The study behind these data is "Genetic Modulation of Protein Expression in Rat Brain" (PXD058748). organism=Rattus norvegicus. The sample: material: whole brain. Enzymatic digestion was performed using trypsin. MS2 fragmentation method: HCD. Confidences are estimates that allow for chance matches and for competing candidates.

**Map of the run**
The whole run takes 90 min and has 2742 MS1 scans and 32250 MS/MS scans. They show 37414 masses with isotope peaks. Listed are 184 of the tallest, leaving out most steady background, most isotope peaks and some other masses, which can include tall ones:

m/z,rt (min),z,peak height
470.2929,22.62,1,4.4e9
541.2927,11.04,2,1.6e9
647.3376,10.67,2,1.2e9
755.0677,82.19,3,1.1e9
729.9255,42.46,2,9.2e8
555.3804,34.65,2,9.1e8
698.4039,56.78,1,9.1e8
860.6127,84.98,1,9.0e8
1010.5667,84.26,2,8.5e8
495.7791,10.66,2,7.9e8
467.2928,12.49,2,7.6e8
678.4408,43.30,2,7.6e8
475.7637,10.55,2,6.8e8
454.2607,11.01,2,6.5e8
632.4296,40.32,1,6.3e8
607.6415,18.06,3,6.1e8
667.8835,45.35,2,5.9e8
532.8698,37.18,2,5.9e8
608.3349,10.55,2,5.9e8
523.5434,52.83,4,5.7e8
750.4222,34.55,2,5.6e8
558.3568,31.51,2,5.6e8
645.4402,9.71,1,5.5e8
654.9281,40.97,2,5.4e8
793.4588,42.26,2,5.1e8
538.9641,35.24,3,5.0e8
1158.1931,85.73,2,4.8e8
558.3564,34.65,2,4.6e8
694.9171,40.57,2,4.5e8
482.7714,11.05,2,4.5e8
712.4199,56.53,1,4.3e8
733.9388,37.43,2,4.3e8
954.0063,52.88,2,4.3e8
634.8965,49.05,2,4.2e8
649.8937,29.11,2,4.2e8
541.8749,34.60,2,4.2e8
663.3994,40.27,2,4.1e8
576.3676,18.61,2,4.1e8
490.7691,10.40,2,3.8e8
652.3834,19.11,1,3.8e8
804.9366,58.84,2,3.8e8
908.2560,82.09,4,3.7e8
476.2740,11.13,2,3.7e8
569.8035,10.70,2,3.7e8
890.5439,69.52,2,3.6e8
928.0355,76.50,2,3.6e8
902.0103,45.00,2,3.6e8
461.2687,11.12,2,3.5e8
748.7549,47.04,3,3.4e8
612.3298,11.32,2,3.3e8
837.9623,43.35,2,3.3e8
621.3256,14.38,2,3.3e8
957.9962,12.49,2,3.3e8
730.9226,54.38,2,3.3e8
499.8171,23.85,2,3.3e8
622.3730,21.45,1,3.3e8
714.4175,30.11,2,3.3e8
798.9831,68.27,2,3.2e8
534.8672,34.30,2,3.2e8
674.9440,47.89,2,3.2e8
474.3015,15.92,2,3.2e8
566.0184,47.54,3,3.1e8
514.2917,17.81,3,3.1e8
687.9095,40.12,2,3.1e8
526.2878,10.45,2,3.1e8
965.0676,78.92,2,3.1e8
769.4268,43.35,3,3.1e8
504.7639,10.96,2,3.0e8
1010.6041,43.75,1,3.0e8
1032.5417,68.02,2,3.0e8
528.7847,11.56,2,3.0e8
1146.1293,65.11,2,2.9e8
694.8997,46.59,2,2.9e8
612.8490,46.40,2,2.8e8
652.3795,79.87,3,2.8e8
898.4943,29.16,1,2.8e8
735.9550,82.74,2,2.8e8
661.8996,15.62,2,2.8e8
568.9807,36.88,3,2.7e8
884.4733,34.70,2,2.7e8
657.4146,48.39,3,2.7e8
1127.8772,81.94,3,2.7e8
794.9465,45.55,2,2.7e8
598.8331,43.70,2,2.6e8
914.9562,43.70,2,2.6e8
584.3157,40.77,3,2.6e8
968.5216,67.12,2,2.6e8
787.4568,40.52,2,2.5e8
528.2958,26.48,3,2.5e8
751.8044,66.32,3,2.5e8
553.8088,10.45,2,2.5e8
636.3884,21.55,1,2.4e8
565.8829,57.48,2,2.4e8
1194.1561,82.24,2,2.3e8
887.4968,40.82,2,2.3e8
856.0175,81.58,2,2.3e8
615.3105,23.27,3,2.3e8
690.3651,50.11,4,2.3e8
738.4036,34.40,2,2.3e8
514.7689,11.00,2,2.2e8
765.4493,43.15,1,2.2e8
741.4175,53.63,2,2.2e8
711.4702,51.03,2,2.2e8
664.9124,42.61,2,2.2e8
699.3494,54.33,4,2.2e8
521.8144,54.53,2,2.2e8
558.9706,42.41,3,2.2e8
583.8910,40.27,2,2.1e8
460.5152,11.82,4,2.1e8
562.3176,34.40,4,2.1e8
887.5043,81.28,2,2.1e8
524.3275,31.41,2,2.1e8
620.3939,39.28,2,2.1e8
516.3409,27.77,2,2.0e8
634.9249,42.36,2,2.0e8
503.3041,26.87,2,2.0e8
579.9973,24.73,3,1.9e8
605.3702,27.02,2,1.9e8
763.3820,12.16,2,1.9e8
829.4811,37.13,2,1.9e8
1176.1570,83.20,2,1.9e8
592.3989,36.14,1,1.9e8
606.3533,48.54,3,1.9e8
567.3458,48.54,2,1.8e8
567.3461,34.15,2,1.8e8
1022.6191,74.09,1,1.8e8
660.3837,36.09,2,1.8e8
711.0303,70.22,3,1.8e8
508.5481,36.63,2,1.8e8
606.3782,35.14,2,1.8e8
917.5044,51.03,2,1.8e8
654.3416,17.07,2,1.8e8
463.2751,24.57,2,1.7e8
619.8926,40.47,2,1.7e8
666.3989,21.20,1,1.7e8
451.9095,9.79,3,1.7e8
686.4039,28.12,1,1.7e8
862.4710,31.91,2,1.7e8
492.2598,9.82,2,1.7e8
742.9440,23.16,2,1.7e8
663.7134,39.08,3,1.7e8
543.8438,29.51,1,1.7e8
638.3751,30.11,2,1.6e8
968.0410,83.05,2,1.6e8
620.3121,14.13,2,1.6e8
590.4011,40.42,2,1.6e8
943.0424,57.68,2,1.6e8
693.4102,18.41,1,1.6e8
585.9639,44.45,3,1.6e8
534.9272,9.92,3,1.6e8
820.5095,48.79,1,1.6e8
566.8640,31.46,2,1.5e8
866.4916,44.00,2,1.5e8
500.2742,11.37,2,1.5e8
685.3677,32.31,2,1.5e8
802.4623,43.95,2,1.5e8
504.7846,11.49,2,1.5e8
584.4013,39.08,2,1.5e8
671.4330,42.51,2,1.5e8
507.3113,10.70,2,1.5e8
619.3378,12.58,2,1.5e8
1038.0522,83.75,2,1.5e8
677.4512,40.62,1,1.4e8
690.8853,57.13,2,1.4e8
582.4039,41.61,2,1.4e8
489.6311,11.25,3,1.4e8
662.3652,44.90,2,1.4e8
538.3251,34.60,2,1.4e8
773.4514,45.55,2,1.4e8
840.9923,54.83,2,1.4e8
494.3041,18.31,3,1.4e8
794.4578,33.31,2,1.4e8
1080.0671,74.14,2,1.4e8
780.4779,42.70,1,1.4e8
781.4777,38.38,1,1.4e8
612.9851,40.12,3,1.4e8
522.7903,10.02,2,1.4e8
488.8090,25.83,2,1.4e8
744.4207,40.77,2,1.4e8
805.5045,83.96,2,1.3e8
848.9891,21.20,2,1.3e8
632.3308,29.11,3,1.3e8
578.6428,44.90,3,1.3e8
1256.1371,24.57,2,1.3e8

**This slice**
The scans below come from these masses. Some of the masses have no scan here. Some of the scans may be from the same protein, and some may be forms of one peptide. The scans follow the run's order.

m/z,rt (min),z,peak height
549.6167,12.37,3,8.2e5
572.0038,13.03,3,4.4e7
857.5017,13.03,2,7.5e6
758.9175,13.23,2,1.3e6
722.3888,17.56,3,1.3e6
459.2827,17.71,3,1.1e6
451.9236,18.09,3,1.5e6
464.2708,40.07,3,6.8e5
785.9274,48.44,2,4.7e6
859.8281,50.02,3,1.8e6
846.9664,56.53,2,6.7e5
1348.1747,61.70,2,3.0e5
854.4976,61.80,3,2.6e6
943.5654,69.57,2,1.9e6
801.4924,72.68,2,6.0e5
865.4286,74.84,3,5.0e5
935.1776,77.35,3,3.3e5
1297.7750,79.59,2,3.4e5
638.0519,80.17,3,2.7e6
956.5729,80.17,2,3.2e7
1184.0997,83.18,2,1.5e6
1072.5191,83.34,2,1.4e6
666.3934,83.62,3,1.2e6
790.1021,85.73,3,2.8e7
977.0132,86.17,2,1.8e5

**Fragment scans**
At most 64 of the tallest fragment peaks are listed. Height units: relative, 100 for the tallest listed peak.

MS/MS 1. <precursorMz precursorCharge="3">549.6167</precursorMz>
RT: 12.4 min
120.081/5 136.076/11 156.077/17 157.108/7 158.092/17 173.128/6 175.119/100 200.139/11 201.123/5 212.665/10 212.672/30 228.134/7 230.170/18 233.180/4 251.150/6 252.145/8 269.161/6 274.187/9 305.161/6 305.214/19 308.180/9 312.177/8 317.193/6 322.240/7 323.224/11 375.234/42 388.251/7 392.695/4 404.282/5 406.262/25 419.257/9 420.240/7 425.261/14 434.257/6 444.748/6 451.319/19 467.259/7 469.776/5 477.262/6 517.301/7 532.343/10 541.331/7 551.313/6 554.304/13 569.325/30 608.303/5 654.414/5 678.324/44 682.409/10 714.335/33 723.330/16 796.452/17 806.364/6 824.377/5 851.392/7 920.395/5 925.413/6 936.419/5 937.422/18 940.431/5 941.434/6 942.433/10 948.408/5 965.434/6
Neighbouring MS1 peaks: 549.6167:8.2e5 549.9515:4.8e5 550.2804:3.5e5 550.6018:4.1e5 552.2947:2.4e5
Annotated peaks: 175.119 = y1; 312.177 = y2; 425.261 = y3; 554.304 = y4; 714.335 = y5; 851.392 = y6; 965.434 = y7; 406.262 = b1; 569.325 = b2; 682.409 = b3; 796.452 = b4; 467.259 = b5^2; 157.108 = y1-18; 158.092 = y1-17; 948.408 = y7-17; 551.313 = b2-18; 541.331 = a2; 654.414 = a3; 200.139 = internal-LN-28; 228.134 = internal-LN; 251.150 = internal-LH; 136.076 = Y immonium; 305.214 = cleaved tag
Potential peptides: {"[+304.2071]-TYLNHC[+57.0215]ELHR": 0.99}

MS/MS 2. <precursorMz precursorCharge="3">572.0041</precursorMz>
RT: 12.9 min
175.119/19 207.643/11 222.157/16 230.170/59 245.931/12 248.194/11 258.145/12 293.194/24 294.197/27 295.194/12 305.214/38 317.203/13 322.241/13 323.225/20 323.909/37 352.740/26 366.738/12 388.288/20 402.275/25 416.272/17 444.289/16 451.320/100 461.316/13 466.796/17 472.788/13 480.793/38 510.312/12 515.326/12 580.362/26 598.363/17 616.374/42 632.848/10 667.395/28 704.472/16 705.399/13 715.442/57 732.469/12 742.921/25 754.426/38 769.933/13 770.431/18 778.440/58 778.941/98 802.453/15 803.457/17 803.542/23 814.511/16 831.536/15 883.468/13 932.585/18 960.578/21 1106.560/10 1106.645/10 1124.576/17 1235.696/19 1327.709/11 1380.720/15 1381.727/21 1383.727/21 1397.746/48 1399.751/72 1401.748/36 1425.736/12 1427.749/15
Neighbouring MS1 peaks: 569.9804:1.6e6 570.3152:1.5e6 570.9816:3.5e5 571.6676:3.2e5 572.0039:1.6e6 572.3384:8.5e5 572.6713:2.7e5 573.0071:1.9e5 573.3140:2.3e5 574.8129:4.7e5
Annotated peaks: 451.320 = y1; 580.362 = y2; 667.395 = y3; 754.426 = y4; 883.468 = y5; 461.316 = b1; 317.203 = b3^2; 732.469 = b4; 366.738 = b4^2; 831.536 = b5; 416.272 = b5^2; 960.578 = b6; 480.793 = b6^2; 515.326 = b2-17; 616.374 = b3-17; 715.442 = b4-17; 814.511 = b5-17; 704.472 = a4; 803.542 = a5; 932.585 = a6; 305.214 = cleaved tag
Potential peptides: {"[+304.2071]-RATVVESSEK[+304.2071]": 0.99}

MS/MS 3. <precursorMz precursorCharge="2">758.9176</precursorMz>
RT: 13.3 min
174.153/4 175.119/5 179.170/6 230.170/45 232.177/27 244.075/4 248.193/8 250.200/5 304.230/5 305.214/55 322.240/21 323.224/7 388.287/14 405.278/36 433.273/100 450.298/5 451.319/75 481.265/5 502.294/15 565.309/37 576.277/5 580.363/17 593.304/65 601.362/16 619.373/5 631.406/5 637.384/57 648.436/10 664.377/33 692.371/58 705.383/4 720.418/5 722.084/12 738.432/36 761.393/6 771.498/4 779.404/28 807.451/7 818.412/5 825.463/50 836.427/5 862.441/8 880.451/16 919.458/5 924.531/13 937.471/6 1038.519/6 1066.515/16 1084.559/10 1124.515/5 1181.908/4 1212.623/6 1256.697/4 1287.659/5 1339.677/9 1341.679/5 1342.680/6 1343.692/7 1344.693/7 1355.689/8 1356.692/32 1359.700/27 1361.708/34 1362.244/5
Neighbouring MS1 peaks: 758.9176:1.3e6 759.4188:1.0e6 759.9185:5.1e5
Annotated peaks: 451.319 = y1; 580.363 = y2; 637.384 = y3; 738.432 = y4; 825.463 = y5; 924.531 = y6; 1084.559 = y7; 433.273 = b1; 593.304 = b2; 692.371 = b3; 779.404 = b4; 880.451 = b5; 937.471 = b6; 1066.515 = b7; 619.373 = y3-18; 720.418 = y4-18; 807.451 = y5-18; 576.277 = b2-17; 761.393 = b4-18; 862.441 = b5-18; 919.458 = b6-18; 405.278 = a1; 565.309 = a2; 664.377 = a3; 1038.519 = a7; 305.214 = cleaved tag
Potential peptides: {"[+304.2071]-QC[+57.0215]VSTGEK[+304.2071]": 0.99}

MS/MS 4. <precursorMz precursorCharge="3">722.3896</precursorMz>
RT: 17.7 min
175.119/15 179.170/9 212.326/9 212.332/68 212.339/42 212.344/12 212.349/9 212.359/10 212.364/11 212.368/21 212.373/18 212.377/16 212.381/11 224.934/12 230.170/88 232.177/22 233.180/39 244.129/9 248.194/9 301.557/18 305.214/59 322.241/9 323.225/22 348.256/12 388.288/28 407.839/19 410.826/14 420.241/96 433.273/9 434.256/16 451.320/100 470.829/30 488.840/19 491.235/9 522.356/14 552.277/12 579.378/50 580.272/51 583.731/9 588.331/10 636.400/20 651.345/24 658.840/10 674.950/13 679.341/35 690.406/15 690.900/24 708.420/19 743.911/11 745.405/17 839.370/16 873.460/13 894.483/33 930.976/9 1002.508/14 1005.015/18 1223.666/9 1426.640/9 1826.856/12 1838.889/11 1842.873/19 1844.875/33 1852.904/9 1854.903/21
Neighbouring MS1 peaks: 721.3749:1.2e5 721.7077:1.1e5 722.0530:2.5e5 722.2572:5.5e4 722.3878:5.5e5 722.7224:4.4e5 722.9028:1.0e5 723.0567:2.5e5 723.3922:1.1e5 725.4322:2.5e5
Annotated peaks: 451.320 = y1; 522.356 = y2; 579.378 = y3; 708.420 = y4; 894.483 = y6; 743.911 = y8^2; 873.460 = y10^2; 420.241 = b1; 580.272 = b2; 679.341 = b3; 839.370 = b4; 690.406 = y4-18; 552.277 = a2; 651.345 = a3; 305.214 = cleaved tag
Potential peptides: {"[+304.2071]-DC[+57.0215]VC[+57.0215]K[+304.2071]GEEGAK[+304.2071]": 0.99}

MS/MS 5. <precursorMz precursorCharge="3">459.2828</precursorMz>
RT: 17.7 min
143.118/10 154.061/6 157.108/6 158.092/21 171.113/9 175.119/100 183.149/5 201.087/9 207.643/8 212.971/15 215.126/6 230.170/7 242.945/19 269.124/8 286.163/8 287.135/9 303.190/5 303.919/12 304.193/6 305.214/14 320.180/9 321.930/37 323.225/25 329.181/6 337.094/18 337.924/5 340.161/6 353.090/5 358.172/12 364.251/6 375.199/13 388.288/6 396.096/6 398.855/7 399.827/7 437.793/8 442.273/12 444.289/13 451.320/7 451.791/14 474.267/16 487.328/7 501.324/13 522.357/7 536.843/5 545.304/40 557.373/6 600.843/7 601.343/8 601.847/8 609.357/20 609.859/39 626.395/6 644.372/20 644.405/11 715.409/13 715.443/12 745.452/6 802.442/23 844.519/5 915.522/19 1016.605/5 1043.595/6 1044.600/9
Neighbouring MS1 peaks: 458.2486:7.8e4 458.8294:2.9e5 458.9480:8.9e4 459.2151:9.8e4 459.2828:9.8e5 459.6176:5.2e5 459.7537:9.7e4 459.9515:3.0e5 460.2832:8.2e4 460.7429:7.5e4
Annotated peaks: 175.119 = y1; 375.199 = y3; 474.267 = y4; 545.304 = y5; 644.372 = y6; 715.409 = y7; 802.442 = y8; 915.522 = y9; 451.791 = b6^2; 501.324 = b7^2; 536.843 = b8^2; 157.108 = y1-18; 158.092 = y1-17; 287.135 = y2-17; 358.172 = y3-17; 557.373 = b2-17; 644.405 = b3-17; 715.443 = b4-17; 143.118 = internal-AV-28; 171.113 = internal-AV; 201.087 = internal-AE; 329.181 = internal-SAVA; 305.214 = cleaved tag
Potential peptides: {"[+304.2071]-RISAVAVAER": 0.99}

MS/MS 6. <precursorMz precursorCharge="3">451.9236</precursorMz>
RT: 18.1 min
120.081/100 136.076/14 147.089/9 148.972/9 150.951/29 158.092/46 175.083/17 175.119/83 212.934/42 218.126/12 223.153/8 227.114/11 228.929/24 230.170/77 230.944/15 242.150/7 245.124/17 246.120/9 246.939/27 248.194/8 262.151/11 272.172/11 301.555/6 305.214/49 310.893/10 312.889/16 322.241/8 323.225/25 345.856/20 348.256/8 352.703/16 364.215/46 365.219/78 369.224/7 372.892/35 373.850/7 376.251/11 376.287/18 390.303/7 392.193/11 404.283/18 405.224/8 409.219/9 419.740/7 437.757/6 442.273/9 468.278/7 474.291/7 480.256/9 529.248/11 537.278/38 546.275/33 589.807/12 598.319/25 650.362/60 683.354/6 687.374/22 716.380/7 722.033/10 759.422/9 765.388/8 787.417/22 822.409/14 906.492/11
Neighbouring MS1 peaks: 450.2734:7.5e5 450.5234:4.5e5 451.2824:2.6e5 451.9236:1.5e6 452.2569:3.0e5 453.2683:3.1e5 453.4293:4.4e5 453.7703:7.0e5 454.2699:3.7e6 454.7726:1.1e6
Annotated peaks: 175.119 = y1; 262.151 = y2; 409.219 = y3; 480.256 = y4; 537.278 = y5; 650.362 = y6; 765.388 = y7; 822.409 = y8; 376.251 = b1; 352.703 = b4^2; 437.757 = b6^2; 158.092 = y1-17; 245.124 = y2-17; 392.193 = y3-17; 687.374 = b4-17; 348.256 = a1; 242.150 = internal-LGA; 120.081 = F immonium; 305.214 = cleaved tag
Potential peptides: {"[+304.2071]-ARGDLGAFSR": 0.99}

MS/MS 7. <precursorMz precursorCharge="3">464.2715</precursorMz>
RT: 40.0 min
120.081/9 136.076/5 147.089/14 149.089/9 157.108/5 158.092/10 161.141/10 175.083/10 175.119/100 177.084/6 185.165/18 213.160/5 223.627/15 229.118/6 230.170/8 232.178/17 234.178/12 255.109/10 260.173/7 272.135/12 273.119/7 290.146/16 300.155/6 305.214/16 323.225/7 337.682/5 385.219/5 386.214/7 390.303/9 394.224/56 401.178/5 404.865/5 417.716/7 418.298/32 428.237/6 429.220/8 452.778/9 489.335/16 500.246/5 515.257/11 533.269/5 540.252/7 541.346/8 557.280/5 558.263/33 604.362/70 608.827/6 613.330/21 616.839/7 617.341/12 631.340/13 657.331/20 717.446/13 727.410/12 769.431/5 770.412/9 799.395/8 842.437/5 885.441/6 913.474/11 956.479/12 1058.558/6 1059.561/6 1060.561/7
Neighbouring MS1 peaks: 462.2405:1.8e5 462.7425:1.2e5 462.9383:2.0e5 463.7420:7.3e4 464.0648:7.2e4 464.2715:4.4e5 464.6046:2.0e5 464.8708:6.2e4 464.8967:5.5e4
Annotated peaks: 175.119 = y1; 290.146 = y2; 223.627 = y3^2; 337.682 = y5^2; 394.224 = y6^2; 418.298 = b1; 489.335 = b2; 604.362 = b3; 717.446 = b4; 157.108 = y1-18; 158.092 = y1-17; 272.135 = y2-18; 273.119 = y2-17; 428.237 = y3-18; 429.220 = y3-17; 557.280 = y4-18; 558.263 = y4-17; 657.331 = y5-17; 769.431 = y6-18; 770.412 = y6-17; 385.219 = y6-18^2; 885.441 = y7-17; 956.479 = y8-17; 390.303 = a1; 185.165 = internal-LV-28; 213.160 = internal-LV; 229.118 = internal-DL; 300.155 = internal-ADL; 401.178 = internal-ERD; 500.246 = internal-VERD; 305.214 = cleaved tag
Potential peptides: {"[+304.2071]-LADLVERDR": 0.99}

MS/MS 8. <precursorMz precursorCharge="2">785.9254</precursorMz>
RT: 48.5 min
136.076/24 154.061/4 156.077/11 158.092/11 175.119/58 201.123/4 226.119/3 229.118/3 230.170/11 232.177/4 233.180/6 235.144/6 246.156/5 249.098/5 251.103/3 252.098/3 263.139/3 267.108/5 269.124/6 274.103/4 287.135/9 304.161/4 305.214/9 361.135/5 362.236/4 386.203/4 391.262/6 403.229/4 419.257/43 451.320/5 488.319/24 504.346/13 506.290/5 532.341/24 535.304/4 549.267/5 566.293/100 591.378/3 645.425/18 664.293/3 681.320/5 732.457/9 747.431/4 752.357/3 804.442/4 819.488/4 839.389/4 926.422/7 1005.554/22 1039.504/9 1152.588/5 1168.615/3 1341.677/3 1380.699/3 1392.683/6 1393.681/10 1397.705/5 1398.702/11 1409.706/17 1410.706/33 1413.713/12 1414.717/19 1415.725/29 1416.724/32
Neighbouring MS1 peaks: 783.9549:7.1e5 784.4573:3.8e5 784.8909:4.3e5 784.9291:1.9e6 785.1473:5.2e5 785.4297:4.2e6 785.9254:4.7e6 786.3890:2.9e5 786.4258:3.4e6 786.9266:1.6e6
Annotated peaks: 175.119 = y1; 304.161 = y2; 403.229 = y3; 566.293 = y4; 681.320 = y5; 752.357 = y6; 839.389 = y7; 926.422 = y8; 1039.504 = y9; 1152.588 = y10; 419.257 = b1; 532.341 = b2; 645.425 = b3; 732.457 = b4; 819.488 = b5; 1005.554 = b7; 1168.615 = b8; 158.092 = y1-17; 287.135 = y2-17; 386.203 = y3-17; 549.267 = y4-17; 664.293 = y5-17; 391.262 = a1; 504.346 = a2; 201.123 = internal-LS; 229.118 = internal-VE; 235.144 = internal-YV-28; 263.139 = internal-YV; 274.103 = internal-SAD; 361.135 = internal-SSAD; 136.076 = Y immonium; 305.214 = cleaved tag
Potential peptides: {"[+304.2071]-NILSSADYVER": 0.99}

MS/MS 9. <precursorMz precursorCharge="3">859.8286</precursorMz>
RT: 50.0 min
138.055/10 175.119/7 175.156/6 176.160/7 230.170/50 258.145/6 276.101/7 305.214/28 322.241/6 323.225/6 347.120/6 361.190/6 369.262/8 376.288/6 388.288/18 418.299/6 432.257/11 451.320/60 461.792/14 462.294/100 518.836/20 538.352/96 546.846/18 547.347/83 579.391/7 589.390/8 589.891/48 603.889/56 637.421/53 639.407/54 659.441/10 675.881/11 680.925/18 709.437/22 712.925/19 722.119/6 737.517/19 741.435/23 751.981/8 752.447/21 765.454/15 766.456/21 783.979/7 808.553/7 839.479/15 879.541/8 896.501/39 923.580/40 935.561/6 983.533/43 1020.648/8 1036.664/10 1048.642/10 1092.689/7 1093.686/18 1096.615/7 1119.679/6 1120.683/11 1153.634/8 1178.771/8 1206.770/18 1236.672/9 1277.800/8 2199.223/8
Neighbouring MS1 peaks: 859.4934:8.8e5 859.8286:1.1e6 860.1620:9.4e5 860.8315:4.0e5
Annotated peaks: 451.320 = y1; 538.352 = y2; 637.421 = y3; 752.447 = y4; 839.479 = y5; 896.501 = y6; 983.533 = y7; 1096.615 = y8; 1153.634 = y9; 737.517 = b1; 369.262 = b1^2; 808.553 = b2; 923.580 = b3; 462.294 = b3^2; 1036.664 = b4; 518.836 = b4^2; 1093.686 = b5; 547.347 = b5^2; 1206.770 = b6; 603.889 = b6^2; 1277.800 = b7; 639.407 = b7^2; 712.925 = b8^2; 741.435 = b9^2; 1236.672 = y10-64; 1178.771 = a6; 258.145 = internal-GIS; 276.101 = internal-AM[+15.9949]G; 347.120 = internal-SGSD; 305.214 = cleaved tag
Potential peptides: {"[+304.2071]-K[+304.2071]ADIGIAM[+15.9949]GISGSDVSK[+304.2071]": 0.99}

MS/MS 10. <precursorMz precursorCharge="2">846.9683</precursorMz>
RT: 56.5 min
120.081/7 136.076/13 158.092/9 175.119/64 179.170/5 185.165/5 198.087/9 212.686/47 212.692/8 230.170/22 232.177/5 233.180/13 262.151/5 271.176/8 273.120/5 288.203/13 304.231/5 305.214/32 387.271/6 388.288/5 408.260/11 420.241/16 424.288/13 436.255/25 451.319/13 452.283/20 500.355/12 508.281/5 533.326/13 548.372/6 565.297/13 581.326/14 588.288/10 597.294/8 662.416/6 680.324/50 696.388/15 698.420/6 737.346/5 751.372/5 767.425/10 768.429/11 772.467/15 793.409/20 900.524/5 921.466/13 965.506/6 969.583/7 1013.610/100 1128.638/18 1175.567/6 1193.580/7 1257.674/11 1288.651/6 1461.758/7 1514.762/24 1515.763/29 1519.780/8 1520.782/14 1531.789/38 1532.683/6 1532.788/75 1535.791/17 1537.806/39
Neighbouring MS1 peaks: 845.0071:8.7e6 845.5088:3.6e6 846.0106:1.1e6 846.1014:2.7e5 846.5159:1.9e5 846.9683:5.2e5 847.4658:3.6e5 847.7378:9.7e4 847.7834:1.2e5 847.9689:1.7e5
Annotated peaks: 175.119 = y1; 288.203 = y2; 387.271 = y3; 500.355 = y4; 772.467 = y7; 900.524 = y8; 1013.610 = y9; 1128.638 = y10; 1257.674 = y11; 436.255 = b1; 565.297 = b2; 680.324 = b3; 793.409 = b4; 921.466 = b5; 1193.580 = b8; 158.092 = y1-17; 271.176 = y2-17; 698.420 = y6-17; 1175.567 = b8-18; 1288.651 = b9-18; 408.260 = a1; 273.120 = internal-GNT; 305.214 = cleaved tag
Potential peptides: {"[+304.2071]-MEDLQGNTLVIR": 0.99}

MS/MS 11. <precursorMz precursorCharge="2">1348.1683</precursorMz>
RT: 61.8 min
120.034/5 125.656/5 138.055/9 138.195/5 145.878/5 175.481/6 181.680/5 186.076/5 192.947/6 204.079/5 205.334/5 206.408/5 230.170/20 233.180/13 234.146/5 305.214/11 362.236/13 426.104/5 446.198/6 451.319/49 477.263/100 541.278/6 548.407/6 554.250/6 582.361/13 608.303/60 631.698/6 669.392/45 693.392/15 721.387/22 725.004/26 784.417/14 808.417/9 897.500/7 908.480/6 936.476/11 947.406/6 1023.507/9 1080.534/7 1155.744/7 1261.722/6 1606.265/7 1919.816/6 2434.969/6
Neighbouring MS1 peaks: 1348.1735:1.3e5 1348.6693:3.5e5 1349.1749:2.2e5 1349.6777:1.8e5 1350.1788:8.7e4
Annotated peaks: 451.319 = y1; 582.361 = y2; 669.392 = y3; 784.417 = y4; 897.500 = y5; 362.236 = b1; 477.263 = b2; 608.303 = b3; 721.387 = b4; 808.417 = b5; 936.476 = b6; 1023.507 = b7; 1080.534 = b8; 693.392 = a4; 908.480 = a6; 305.214 = cleaved tag
Potential peptides: {"[+304.2071]-GDMISQSGLSNSTESLDSMK[+304.2071]": 0.99}

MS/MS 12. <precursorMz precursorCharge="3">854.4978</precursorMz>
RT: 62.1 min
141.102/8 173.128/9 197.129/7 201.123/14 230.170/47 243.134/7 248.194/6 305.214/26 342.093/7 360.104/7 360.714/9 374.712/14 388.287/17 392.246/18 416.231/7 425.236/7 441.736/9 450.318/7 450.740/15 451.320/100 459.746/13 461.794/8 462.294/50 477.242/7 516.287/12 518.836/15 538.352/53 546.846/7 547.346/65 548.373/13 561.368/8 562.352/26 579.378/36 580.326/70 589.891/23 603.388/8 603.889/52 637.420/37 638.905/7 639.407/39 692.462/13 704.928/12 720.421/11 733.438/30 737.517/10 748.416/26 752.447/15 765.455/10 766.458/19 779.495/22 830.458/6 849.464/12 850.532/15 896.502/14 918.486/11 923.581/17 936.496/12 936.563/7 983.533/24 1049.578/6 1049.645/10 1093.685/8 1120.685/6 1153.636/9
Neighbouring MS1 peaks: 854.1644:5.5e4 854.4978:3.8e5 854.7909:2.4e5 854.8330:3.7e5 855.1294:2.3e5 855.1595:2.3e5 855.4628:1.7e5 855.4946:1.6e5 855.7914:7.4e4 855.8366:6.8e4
Against scan 9, this peptide measures about 15.99 Da lighter. Shared peaks include scan 9's b7^2, y1, y2, y3, y4, y6, y7 and y9. Moved by the same mass, divided by the ion's charge: that scan's b8^2 to 704.928, b9^2 to 733.438.
Annotated peaks: 451.320 = y1; 538.352 = y2; 637.420 = y3; 752.447 = y4; 896.502 = y6; 983.533 = y7; 1153.636 = y9; 737.517 = b1; 923.581 = b3; 462.294 = b3^2; 518.836 = b4^2; 1093.685 = b5; 547.346 = b5^2; 603.889 = b6^2; 639.407 = b7^2; 704.928 = b8^2; 733.438 = b9^2; 173.128 = internal-IS-28; 201.123 = internal-IS; 305.214 = cleaved tag
Potential peptides: {"[+304.2071]-K[+304.2071]ADIGIAMGISGSDVSK[+304.2071]": 0.99}

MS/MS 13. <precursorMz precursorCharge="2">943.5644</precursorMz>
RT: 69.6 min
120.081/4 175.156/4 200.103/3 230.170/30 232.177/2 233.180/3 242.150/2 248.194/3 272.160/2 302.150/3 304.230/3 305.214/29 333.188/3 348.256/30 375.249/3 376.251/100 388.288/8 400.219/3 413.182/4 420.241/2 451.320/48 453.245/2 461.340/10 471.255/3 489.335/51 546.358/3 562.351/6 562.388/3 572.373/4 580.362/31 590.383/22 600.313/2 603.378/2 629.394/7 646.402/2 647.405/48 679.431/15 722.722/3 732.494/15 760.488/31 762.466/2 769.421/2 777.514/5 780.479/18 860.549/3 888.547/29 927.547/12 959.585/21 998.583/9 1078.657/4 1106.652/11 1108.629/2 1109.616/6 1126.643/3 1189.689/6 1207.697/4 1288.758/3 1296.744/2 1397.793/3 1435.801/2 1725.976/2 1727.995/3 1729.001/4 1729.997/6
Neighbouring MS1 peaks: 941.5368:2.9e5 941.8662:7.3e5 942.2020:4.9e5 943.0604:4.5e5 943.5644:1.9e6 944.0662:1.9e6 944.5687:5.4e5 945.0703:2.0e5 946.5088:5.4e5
Annotated peaks: 451.320 = y1; 580.362 = y2; 679.431 = y3; 780.479 = y4; 927.547 = y5; 998.583 = y6; 1126.643 = y7; 1296.744 = y9; 1397.793 = y10; 376.251 = b1; 489.335 = b2; 590.383 = b3; 647.405 = b4; 760.488 = b5; 888.547 = b6; 959.585 = b7; 1106.652 = b8; 1207.697 = b9; 1435.801 = b11; 562.351 = y2-18; 762.466 = y4-18; 1108.629 = y7-18; 1109.616 = y7-17; 572.373 = b3-18; 629.394 = b4-18; 1189.689 = b9-18; 1288.758 = b10-18; 348.256 = a1; 461.340 = a2; 562.388 = a3; 732.494 = a5; 860.549 = a6; 1078.657 = a8; 200.103 = internal-QA; 242.150 = internal-IQ; 272.160 = internal-ITG; 400.219 = internal-TGIQ; 120.081 = F immonium; 305.214 = cleaved tag
Potential peptides: {"[+304.2071]-AITGIQAFTVEK[+304.2071]": 0.99}

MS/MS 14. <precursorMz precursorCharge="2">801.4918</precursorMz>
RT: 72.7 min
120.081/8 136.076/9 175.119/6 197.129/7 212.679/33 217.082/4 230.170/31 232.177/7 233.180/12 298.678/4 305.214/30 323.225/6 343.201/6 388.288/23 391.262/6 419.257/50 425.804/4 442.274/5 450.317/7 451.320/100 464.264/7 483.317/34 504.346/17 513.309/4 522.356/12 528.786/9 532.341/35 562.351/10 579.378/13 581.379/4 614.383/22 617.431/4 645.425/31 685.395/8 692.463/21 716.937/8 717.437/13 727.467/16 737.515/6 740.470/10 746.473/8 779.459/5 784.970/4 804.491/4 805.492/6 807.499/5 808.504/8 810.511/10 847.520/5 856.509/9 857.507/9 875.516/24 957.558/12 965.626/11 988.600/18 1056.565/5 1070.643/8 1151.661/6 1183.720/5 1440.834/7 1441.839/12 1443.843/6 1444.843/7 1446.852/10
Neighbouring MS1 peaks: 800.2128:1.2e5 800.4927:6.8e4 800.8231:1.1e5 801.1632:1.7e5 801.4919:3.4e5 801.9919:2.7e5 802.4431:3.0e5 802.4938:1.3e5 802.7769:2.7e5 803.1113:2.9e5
Annotated peaks: 451.320 = y1; 614.383 = y2; 727.467 = y3; 856.509 = y4; 957.558 = y5; 1070.643 = y6; 1183.720 = y7; 419.257 = b1; 532.341 = b2; 645.425 = b3; 746.473 = b4; 875.516 = b5; 988.600 = b6; 1151.661 = b7; 857.507 = b5-18; 391.262 = a1; 504.346 = a2; 617.431 = a3; 847.520 = a5; 136.076 = Y immonium; 305.214 = cleaved tag
Potential peptides: {"[+304.2071]-NILTELYK[+304.2071]": 0.99}

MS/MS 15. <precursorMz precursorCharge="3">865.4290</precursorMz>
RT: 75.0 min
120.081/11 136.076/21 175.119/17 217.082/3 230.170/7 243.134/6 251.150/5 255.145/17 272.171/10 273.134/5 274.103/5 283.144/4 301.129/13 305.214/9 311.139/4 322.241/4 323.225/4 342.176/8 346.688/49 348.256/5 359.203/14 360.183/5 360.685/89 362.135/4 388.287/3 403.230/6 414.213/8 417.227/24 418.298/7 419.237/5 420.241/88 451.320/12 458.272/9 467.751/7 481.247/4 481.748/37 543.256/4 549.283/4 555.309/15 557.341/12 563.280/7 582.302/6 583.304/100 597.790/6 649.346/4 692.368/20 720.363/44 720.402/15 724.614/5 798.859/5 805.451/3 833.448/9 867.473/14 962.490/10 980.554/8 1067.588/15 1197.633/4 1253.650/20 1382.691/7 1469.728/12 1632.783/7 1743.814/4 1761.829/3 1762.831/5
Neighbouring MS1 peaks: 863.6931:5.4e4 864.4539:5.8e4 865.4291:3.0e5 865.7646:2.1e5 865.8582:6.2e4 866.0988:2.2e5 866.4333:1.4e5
Annotated peaks: 175.119 = y1; 272.171 = y2; 359.203 = y3; 458.272 = y4; 557.341 = y5; 720.402 = y6; 867.473 = y7; 980.554 = y8; 1067.588 = y9; 1253.650 = y11; 1382.691 = y12; 1469.728 = y13; 1632.783 = y14; 1761.829 = y15; 420.241 = b1; 583.304 = b2; 720.363 = b3; 360.685 = b3^2; 833.448 = b4; 417.227 = b4^2; 962.490 = b5; 481.748 = b5^2; 563.280 = b6^2; 255.145 = y2-17; 342.176 = y3-17; 1743.814 = y15-18; 597.790 = b7-18^2; 798.859 = b11-18^2; 555.309 = a2; 692.368 = a3; 805.451 = a4; 217.082 = internal-SE; 243.134 = internal-LE; 251.150 = internal-HL; 273.134 = internal-YH-28; 274.103 = internal-SEG; 283.144 = internal-FY-28; 301.129 = internal-YH; 311.139 = internal-FY; 414.213 = internal-YHL; 543.256 = internal-YHLE; 120.081 = F immonium; 136.076 = Y immonium; 305.214 = cleaved tag; 1762.831 = y15 isotope
Potential peptides: {"[+304.2071]-DYHLEYSEGESLFYVVSPR": 0.99}

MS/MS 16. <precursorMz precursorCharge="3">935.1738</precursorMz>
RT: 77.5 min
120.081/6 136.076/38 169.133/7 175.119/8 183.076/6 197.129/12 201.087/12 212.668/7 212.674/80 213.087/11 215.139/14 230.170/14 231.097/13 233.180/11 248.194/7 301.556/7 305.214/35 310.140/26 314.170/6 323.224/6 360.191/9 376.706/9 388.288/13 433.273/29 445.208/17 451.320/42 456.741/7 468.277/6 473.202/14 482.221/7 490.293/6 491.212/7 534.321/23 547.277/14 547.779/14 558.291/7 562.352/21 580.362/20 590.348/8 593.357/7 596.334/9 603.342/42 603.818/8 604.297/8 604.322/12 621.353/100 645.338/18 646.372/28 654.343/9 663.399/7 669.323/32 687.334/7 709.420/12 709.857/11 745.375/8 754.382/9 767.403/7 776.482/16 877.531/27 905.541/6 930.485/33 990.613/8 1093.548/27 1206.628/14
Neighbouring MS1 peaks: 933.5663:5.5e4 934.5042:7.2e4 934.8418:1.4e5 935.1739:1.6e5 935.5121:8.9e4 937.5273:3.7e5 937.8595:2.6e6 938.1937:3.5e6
Annotated peaks: 451.320 = y1; 580.362 = y2; 433.273 = b1; 534.321 = b2; 621.353 = b3; 930.485 = b6; 1093.548 = b7; 1206.628 = b8; 562.352 = y2-18; 663.399 = y3-64; 776.482 = y4-64; 877.531 = y5-64; 990.613 = y6-64; 603.342 = b3-18; 604.322 = b3-17; 593.357 = a3; 310.140 = internal-PPD; 314.170 = internal-AEL; 473.202 = internal-PPDY; 687.334 = internal-PPDYLT; 136.076 = Y immonium; 305.214 = cleaved tag
Potential peptides: {"[+304.2071]-QTSPPDYLTEAELITLM[+15.9949]EK[+304.2071]": 0.90}

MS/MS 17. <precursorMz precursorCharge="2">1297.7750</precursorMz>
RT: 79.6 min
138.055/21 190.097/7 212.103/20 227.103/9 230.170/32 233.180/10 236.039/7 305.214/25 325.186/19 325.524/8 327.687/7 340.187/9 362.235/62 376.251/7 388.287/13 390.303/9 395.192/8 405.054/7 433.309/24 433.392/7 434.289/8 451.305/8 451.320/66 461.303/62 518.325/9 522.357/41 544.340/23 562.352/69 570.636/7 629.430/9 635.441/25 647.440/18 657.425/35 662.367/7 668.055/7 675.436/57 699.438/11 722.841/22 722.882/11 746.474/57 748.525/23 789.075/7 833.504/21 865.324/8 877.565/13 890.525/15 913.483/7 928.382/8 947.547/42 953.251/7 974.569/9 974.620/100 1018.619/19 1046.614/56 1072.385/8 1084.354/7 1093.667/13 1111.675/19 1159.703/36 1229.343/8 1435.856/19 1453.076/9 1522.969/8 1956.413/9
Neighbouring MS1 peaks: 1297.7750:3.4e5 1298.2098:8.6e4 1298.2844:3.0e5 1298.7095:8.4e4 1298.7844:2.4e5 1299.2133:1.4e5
Annotated peaks: 451.320 = y1; 522.357 = y2; 635.441 = y3; 748.525 = y4; 877.565 = y5; 974.620 = y6; 1111.675 = y7; 1435.856 = y10; 362.235 = b1; 461.303 = b2; 562.352 = b3; 675.436 = b4; 746.474 = b5; 833.504 = b6; 890.525 = b7; 947.547 = b8; 1046.614 = b9; 1159.703 = b10; 434.289 = y1-17; 1093.667 = y7-18; 544.340 = b3-18; 657.425 = b4-18; 433.309 = a2; 647.440 = a4; 1018.619 = a9; 212.103 = internal-PN; 227.103 = internal-PE; 325.186 = internal-LPN; 340.187 = internal-PEL; 305.214 = cleaved tag
Potential peptides: {"[+304.2071]-GVTIASGGVLPNIHPELLAK[+304.2071]": 0.99}

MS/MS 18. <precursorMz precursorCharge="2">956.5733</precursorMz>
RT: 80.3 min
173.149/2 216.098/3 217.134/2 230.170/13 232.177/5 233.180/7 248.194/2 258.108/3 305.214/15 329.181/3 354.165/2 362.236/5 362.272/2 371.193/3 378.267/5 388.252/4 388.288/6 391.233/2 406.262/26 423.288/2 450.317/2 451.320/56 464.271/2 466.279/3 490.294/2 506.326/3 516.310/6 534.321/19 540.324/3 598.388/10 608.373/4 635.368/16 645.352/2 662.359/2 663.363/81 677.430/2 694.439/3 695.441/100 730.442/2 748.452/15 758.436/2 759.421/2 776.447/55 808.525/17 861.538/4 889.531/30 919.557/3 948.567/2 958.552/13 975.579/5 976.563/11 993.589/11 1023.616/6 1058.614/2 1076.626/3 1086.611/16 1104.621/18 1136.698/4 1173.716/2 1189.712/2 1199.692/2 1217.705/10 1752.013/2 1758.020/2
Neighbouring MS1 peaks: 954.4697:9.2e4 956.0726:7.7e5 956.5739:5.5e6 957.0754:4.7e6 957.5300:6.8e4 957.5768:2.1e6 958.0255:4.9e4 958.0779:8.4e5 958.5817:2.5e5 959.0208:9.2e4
Annotated peaks: 451.320 = y1; 598.388 = y2; 695.441 = y3; 808.525 = y4; 1023.616 = y6; 1136.698 = y7; 406.262 = b1; 534.321 = b2; 663.363 = b3; 776.447 = b4; 889.531 = b5; 976.563 = b6; 1104.621 = b7; 1217.705 = b8; 677.430 = y3-18; 919.557 = y5-17; 516.310 = b2-18; 645.352 = b3-18; 758.436 = b4-18; 759.421 = b4-17; 958.552 = b6-18; 1086.611 = b7-18; 1199.692 = b8-18; 378.267 = a1; 506.326 = a2; 635.368 = a3; 748.452 = a4; 861.538 = a5; 948.567 = a6; 1076.626 = a7; 1189.712 = a8; 216.098 = internal-SQ; 258.108 = internal-QE; 329.181 = internal-LSQ; 371.193 = internal-QEI; 305.214 = cleaved tag
Potential peptides: {"[+304.2071]-TQEILSQLPFK[+304.2071]": 0.99}

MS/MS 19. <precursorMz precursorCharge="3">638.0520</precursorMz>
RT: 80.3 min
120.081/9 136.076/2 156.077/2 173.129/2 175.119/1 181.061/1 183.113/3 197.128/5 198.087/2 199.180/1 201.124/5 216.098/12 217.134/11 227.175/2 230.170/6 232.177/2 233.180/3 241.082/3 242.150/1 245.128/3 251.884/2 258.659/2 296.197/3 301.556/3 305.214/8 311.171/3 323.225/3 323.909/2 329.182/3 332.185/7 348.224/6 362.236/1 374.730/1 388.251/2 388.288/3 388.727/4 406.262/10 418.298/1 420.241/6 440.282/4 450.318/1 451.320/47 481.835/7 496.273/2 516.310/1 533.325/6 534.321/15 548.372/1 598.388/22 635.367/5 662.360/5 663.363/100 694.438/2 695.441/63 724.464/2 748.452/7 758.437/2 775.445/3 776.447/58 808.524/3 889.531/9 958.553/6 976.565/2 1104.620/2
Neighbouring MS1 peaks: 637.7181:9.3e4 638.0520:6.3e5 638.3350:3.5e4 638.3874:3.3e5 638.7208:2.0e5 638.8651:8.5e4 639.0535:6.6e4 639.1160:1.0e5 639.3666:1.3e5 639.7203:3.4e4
The same neutral mass as scan 18, in a different charge state and at about the same time. Shared peaks include scan 18's b4, b5, b6, b7, y1, y2, y3 and y4.
Annotated peaks: 451.320 = y1; 598.388 = y2; 695.441 = y3; 348.224 = y3^2; 808.524 = y4; 406.262 = b1; 534.321 = b2; 663.363 = b3; 776.447 = b4; 889.531 = b5; 976.565 = b6; 1104.620 = b7; 516.310 = b2-18; 758.437 = b4-18; 958.553 = b6-18; 635.367 = a3; 748.452 = a4; 173.129 = internal-LS-28; 183.113 = internal-LS-18; 198.087 = internal-SQ-18; 199.180 = internal-IL-28; 201.124 = internal-LS; 216.098 = internal-SQ; 217.134 = internal-PF-28; 227.175 = internal-IL; 242.150 = internal-QL; 245.128 = internal-PF; 311.171 = internal-LSQ-18; 329.182 = internal-LSQ; 120.081 = F immonium; 305.214 = cleaved tag
Potential peptides: {"[+304.2071]-TQEILSQLPFK[+304.2071]": 0.99}

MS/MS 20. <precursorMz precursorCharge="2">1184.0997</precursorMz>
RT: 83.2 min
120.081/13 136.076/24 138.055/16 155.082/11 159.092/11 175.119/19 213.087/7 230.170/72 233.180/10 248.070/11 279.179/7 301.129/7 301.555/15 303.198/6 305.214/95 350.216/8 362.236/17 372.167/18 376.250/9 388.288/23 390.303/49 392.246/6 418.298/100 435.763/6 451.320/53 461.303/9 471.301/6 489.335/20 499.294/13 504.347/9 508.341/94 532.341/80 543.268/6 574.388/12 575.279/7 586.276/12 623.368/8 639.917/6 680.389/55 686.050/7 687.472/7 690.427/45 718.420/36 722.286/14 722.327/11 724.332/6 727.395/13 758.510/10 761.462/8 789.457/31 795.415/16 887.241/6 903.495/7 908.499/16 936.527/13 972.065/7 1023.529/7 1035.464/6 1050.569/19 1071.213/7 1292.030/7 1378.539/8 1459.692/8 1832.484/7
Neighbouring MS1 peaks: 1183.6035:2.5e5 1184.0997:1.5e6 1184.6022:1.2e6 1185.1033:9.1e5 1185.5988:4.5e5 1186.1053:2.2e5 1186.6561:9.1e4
Annotated peaks: 451.320 = y1; 508.341 = y2; 623.368 = y3; 680.389 = y4; 795.415 = y5; 908.499 = y6; 1023.529 = y7; 418.298 = b1; 532.341 = b2; 718.420 = b3; 789.457 = b4; 936.527 = b5; 1050.569 = b6; 1459.692 = b9; 390.303 = a1; 504.347 = a2; 690.427 = a3; 761.462 = a4; 301.129 = internal-NW; 372.167 = internal-NWA; 120.081 = F immonium; 136.076 = Y immonium; 159.092 = W immonium; 305.214 = cleaved tag
Potential peptides: {"[+304.2071]-LNWAFNMYDLDGDGK[+304.2071]": 0.99}

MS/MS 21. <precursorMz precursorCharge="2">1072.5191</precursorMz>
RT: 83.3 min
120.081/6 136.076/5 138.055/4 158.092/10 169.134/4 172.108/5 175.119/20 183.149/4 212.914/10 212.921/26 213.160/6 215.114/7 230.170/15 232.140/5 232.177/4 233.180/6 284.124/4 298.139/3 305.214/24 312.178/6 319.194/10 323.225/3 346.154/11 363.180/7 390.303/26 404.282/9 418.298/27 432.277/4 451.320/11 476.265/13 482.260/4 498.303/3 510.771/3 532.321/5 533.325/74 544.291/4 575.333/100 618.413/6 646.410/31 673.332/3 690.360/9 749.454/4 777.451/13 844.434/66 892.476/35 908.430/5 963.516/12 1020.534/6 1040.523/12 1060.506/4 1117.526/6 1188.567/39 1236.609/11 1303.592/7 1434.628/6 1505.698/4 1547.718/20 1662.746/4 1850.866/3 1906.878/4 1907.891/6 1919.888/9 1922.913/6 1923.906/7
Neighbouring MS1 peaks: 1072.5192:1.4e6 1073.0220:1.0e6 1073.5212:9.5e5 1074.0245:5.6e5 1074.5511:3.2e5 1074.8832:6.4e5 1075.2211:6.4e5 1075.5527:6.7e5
Annotated peaks: 175.119 = y1; 232.140 = y2; 363.180 = y3; 476.265 = y4; 575.333 = y5; 690.360 = y6; 908.430 = y8; 418.298 = b1; 533.325 = b2; 646.410 = b3; 777.451 = b4; 892.476 = b5; 963.516 = b6; 1020.534 = b7; 1236.609 = b9; 158.092 = y1-17; 215.114 = y2-17; 346.154 = y3-17; 673.332 = y6-17; 844.434 = y8-64; 1060.506 = y10-64; 1117.526 = y11-64; 1188.567 = y12-64; 1303.592 = y13-64; 1434.628 = y14-64; 1547.718 = y15-64; 1662.746 = y16-64; 390.303 = a1; 618.413 = a3; 749.454 = a4; 1040.523 = parent-64^2; 213.160 = internal-VL; 305.214 = cleaved tag
Potential peptides: {"[+304.2071]-LDLMDAGTDAM[+15.9949]DVLMGR": 0.99}

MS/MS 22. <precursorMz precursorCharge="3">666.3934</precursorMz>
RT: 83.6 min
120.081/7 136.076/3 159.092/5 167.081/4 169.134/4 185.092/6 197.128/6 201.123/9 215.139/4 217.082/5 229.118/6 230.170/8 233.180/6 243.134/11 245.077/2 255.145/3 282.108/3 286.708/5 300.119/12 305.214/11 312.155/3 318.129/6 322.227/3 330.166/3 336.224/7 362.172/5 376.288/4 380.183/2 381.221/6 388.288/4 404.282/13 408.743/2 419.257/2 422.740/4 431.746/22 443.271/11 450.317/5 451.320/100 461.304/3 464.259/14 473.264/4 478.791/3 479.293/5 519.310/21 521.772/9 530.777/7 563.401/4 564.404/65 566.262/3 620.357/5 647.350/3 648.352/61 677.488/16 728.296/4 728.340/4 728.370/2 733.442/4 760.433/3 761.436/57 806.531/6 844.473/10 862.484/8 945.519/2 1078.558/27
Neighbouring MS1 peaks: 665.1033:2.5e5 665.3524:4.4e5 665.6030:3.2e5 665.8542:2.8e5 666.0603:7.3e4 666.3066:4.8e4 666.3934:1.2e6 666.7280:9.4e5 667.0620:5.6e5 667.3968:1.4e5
Annotated peaks: 451.320 = y1; 564.404 = y2; 677.488 = y3; 806.531 = y4; 404.282 = b1; 519.310 = b2; 648.352 = b3; 761.436 = b4; 862.484 = b5; 1078.558 = b7; 844.473 = b5-18; 945.519 = b6-18; 376.288 = a1; 620.357 = a3; 733.442 = a4; 197.128 = internal-LT-18; 201.123 = internal-DL-28; 215.139 = internal-LT; 217.082 = internal-TD; 229.118 = internal-DL; 243.134 = internal-EL; 245.077 = internal-DE; 300.119 = internal-TTD-18; 312.155 = internal-TDL-18; 318.129 = internal-TTD; 330.166 = internal-TDL; 305.214 = cleaved tag
Potential peptides: {"[+304.2071]-VDELTTDLEILK[+304.2071]": 0.99}

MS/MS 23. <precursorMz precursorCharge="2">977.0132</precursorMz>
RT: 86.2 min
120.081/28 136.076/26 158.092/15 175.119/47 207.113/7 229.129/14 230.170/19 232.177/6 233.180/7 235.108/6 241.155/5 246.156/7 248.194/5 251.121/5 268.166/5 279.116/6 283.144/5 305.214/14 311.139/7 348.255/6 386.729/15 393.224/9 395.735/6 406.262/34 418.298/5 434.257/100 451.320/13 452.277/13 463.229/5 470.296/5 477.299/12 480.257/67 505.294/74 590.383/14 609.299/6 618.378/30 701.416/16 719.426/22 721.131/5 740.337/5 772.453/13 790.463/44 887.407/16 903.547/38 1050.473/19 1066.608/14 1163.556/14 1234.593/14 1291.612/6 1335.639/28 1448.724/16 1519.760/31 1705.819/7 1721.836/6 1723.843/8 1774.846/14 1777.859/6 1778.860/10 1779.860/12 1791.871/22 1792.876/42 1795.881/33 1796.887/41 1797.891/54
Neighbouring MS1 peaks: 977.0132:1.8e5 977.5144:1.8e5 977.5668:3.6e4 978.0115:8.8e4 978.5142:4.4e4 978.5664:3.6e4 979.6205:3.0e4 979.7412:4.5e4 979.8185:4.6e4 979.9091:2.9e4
Annotated peaks: 175.119 = y1; 246.156 = y2; 393.224 = y3; 480.257 = y4; 609.299 = y5; 740.337 = y6; 887.407 = y7; 1050.473 = y8; 1163.556 = y9; 1234.593 = y10; 1335.639 = y11; 1448.724 = y12; 1519.760 = y13; 434.257 = b1; 505.294 = b2; 618.378 = b3; 719.426 = b4; 790.463 = b5; 903.547 = b6; 1066.608 = b7; 158.092 = y1-17; 229.129 = y2-17; 463.229 = y4-17; 701.416 = b4-18; 772.453 = b5-18; 406.262 = a1; 477.299 = a2; 590.383 = a3; 207.113 = internal-SF-28; 235.108 = internal-SF; 251.121 = internal-FM-28; 279.116 = internal-FM; 283.144 = internal-YF-28; 311.139 = internal-YF; 120.081 = F immonium; 136.076 = Y immonium; 305.214 = cleaved tag
Potential peptides: {"[+304.2071]-EAITALYFMESFAR": 0.99}

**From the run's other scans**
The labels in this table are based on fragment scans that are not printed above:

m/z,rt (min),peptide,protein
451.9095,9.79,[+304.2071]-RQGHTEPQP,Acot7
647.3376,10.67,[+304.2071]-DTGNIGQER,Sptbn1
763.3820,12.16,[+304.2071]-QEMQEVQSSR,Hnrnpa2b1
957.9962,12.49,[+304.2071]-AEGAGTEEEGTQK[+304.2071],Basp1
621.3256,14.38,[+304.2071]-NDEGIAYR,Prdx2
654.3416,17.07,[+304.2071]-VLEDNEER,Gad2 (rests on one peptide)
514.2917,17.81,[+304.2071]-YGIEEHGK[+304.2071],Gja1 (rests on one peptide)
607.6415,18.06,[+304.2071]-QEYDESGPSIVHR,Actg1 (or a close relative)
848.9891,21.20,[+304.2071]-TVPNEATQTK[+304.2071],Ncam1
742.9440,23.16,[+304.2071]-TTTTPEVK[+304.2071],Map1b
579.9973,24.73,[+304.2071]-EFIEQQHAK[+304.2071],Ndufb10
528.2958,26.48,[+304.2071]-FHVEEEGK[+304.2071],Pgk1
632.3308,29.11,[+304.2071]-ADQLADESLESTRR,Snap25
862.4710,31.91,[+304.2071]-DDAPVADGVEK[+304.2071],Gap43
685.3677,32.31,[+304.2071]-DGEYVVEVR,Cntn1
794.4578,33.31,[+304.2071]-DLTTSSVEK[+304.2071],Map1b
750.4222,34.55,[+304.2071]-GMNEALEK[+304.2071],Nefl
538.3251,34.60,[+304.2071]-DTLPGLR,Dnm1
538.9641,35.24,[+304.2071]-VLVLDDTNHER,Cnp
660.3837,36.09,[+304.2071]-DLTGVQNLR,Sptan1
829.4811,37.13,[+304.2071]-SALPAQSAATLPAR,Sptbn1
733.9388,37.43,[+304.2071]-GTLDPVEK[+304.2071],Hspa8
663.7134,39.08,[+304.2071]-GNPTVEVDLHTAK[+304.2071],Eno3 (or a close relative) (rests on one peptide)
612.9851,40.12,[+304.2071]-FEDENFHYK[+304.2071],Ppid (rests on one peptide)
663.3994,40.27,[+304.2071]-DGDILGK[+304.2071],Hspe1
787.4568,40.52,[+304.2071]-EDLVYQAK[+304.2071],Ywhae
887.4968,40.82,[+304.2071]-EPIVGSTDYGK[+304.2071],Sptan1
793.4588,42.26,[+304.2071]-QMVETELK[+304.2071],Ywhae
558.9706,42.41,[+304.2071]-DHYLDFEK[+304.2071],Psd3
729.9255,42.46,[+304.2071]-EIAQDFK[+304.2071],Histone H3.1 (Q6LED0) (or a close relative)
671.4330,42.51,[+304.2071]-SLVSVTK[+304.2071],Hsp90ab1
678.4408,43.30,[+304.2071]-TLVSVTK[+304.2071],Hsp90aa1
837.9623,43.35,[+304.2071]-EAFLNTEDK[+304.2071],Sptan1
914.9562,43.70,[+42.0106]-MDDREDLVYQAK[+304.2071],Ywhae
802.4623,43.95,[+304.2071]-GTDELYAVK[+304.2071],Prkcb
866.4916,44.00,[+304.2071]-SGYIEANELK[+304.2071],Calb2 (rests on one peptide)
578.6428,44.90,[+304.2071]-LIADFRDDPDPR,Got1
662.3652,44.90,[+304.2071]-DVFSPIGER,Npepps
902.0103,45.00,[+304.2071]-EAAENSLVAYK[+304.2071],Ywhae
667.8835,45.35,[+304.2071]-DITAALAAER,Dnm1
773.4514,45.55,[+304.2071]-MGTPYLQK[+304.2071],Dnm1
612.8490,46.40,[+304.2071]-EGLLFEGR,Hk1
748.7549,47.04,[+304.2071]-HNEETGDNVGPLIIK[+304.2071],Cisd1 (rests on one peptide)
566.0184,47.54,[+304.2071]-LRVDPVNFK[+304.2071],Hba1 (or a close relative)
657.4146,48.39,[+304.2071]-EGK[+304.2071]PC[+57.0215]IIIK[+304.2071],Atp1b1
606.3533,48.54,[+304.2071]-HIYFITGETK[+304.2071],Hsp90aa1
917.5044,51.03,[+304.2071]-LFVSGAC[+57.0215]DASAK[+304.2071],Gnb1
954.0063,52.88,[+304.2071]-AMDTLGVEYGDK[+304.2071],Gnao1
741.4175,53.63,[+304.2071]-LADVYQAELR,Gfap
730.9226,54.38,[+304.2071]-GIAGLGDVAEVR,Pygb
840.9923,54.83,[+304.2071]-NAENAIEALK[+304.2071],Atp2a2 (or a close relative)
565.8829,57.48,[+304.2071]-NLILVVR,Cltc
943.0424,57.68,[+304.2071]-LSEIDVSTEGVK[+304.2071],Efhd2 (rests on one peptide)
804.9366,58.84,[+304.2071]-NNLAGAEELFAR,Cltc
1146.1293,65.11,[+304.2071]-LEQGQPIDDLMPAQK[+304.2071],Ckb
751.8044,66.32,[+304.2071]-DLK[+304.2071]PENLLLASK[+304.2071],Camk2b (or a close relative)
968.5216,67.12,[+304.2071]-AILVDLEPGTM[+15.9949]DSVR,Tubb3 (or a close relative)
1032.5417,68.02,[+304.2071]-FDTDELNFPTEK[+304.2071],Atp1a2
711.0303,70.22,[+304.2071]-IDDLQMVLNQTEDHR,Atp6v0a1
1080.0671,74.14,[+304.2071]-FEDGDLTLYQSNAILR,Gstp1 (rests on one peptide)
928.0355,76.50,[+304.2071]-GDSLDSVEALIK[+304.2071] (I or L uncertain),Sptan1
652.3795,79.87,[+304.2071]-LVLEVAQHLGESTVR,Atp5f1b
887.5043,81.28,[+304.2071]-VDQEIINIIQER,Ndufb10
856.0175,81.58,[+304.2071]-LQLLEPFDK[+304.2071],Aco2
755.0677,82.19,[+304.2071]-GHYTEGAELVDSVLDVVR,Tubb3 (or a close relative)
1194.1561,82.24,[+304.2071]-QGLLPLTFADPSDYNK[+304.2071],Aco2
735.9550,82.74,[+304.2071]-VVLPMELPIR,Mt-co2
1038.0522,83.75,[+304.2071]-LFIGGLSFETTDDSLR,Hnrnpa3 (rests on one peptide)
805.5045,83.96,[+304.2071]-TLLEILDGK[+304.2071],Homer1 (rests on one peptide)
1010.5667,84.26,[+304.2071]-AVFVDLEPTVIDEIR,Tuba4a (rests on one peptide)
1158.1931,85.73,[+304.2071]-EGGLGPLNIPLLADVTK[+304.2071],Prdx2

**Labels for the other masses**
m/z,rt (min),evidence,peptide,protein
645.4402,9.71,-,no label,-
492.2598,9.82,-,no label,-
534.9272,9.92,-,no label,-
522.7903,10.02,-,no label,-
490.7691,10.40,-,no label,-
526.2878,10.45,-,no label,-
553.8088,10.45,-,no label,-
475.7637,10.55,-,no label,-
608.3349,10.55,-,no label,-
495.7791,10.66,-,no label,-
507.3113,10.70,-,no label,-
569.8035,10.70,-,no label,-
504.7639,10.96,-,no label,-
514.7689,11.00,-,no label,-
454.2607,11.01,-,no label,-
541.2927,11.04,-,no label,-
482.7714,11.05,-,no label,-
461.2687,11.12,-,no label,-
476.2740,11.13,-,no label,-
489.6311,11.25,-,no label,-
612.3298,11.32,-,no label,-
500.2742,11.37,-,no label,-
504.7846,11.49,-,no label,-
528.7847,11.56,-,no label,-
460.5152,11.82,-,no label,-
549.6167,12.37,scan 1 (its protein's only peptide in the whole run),[+304.2071]-TYLNHC[+57.0215]ELHR,Fstl1 (rests on one peptide)
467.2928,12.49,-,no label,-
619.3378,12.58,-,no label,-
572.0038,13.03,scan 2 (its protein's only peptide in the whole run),[+304.2071]-RATVVESSEK[+304.2071],Ywhag (rests on one peptide)
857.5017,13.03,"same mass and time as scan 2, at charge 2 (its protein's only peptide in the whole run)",[+304.2071]-RATVVESSEK[+304.2071],Ywhag (rests on one peptide)
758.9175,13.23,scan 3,[+304.2071]-QC[+57.0215]VSTGEK[+304.2071],Btbd8
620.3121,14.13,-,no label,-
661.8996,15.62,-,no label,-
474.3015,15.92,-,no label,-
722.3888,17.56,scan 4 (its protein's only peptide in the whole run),[+304.2071]-DC[+57.0215]VC[+57.0215]K[+304.2071]GEEGAK[+304.2071],Mt3 (rests on one peptide)
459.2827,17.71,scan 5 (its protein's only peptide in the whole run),[+304.2071]-RISAVAVAER,Dhx9 (rests on one peptide)
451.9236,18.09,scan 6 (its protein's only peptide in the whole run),[+304.2071]-ARGDLGAFSR,Pin1 (rests on one peptide)
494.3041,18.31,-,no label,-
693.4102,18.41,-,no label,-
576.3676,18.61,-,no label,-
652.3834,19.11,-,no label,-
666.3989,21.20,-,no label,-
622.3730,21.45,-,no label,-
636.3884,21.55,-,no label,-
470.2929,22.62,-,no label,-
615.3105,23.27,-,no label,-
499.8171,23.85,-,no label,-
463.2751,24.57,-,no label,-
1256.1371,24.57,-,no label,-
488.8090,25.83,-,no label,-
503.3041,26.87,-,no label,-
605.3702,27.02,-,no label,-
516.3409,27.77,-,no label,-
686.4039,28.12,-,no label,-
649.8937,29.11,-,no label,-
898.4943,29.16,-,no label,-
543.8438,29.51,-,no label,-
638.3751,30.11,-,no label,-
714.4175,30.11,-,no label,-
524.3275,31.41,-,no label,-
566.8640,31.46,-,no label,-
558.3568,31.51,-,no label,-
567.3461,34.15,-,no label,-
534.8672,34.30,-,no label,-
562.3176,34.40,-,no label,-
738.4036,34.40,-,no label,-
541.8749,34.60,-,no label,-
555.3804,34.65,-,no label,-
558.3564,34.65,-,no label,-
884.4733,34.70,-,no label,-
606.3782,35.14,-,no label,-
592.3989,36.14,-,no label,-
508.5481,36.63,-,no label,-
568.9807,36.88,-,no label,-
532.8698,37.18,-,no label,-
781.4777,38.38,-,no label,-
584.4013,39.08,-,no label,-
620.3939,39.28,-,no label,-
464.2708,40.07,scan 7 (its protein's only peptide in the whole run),[+304.2071]-LADLVERDR,Aldh1b1 (or a close relative) (rests on one peptide)
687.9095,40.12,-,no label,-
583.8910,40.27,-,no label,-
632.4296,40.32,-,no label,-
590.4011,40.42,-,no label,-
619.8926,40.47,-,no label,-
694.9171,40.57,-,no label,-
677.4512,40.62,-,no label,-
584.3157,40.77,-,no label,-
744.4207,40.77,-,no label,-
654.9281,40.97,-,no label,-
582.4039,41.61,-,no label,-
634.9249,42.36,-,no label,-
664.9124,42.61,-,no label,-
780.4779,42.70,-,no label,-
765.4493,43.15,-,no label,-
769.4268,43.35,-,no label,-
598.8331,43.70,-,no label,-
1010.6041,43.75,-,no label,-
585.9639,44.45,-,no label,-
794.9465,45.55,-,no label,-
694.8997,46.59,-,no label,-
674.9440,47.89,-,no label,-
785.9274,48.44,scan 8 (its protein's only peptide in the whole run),[+304.2071]-NILSSADYVER,Stx4 (rests on one peptide)
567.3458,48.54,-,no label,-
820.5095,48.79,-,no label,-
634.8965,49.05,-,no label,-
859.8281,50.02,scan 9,[+304.2071]-K[+304.2071]ADIGIAM[+15.9949]GISGSDVSK[+304.2071],Atp1a2
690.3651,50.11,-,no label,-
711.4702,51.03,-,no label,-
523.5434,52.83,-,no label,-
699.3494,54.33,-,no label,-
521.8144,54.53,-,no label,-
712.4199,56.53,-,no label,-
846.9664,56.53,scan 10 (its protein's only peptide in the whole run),[+304.2071]-MEDLQGNTLVIR,Shank2 (rests on one peptide)
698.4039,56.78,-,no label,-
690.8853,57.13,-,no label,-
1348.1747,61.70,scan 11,[+304.2071]-GDMISQSGLSNSTESLDSMK[+304.2071],Dlgap1 (or a close relative)
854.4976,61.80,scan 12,[+304.2071]-K[+304.2071]ADIGIAMGISGSDVSK[+304.2071],Atp1a2
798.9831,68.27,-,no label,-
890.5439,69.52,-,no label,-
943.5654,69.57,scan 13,[+304.2071]-AITGIQAFTVEK[+304.2071],Gcdh
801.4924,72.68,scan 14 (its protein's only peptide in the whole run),[+304.2071]-NILTELYK[+304.2071],Fmn1 (rests on one peptide)
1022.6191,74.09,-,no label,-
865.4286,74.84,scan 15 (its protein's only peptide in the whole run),[+304.2071]-DYHLEYSEGESLFYVVSPR,Vps41 (rests on one peptide)
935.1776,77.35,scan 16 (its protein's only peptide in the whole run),[+304.2071]-QTSPPDYLTEAELITLM[+15.9949]EK[+304.2071],Top3b (rests on one peptide)
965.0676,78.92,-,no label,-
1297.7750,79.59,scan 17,[+304.2071]-GVTIASGGVLPNIHPELLAK[+304.2071],Macroh2a1
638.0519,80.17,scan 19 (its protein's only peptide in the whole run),[+304.2071]-TQEILSQLPFK[+304.2071],Glrx (rests on one peptide)
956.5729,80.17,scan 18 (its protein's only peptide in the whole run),[+304.2071]-TQEILSQLPFK[+304.2071],Glrx (rests on one peptide)
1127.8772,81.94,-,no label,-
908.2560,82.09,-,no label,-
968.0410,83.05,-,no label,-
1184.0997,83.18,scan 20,[+304.2071]-LNWAFNMYDLDGDGK[+304.2071],Vsnl1
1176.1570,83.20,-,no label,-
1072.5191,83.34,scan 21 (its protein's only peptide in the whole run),[+304.2071]-LDLMDAGTDAM[+15.9949]DVLMGR,Dnm1l (rests on one peptide)
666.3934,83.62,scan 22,[+304.2071]-VDELTTDLEILK[+304.2071],Dctn1
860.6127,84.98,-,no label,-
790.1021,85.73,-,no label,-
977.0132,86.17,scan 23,[+304.2071]-EAITALYFMESFAR,Stxbp5l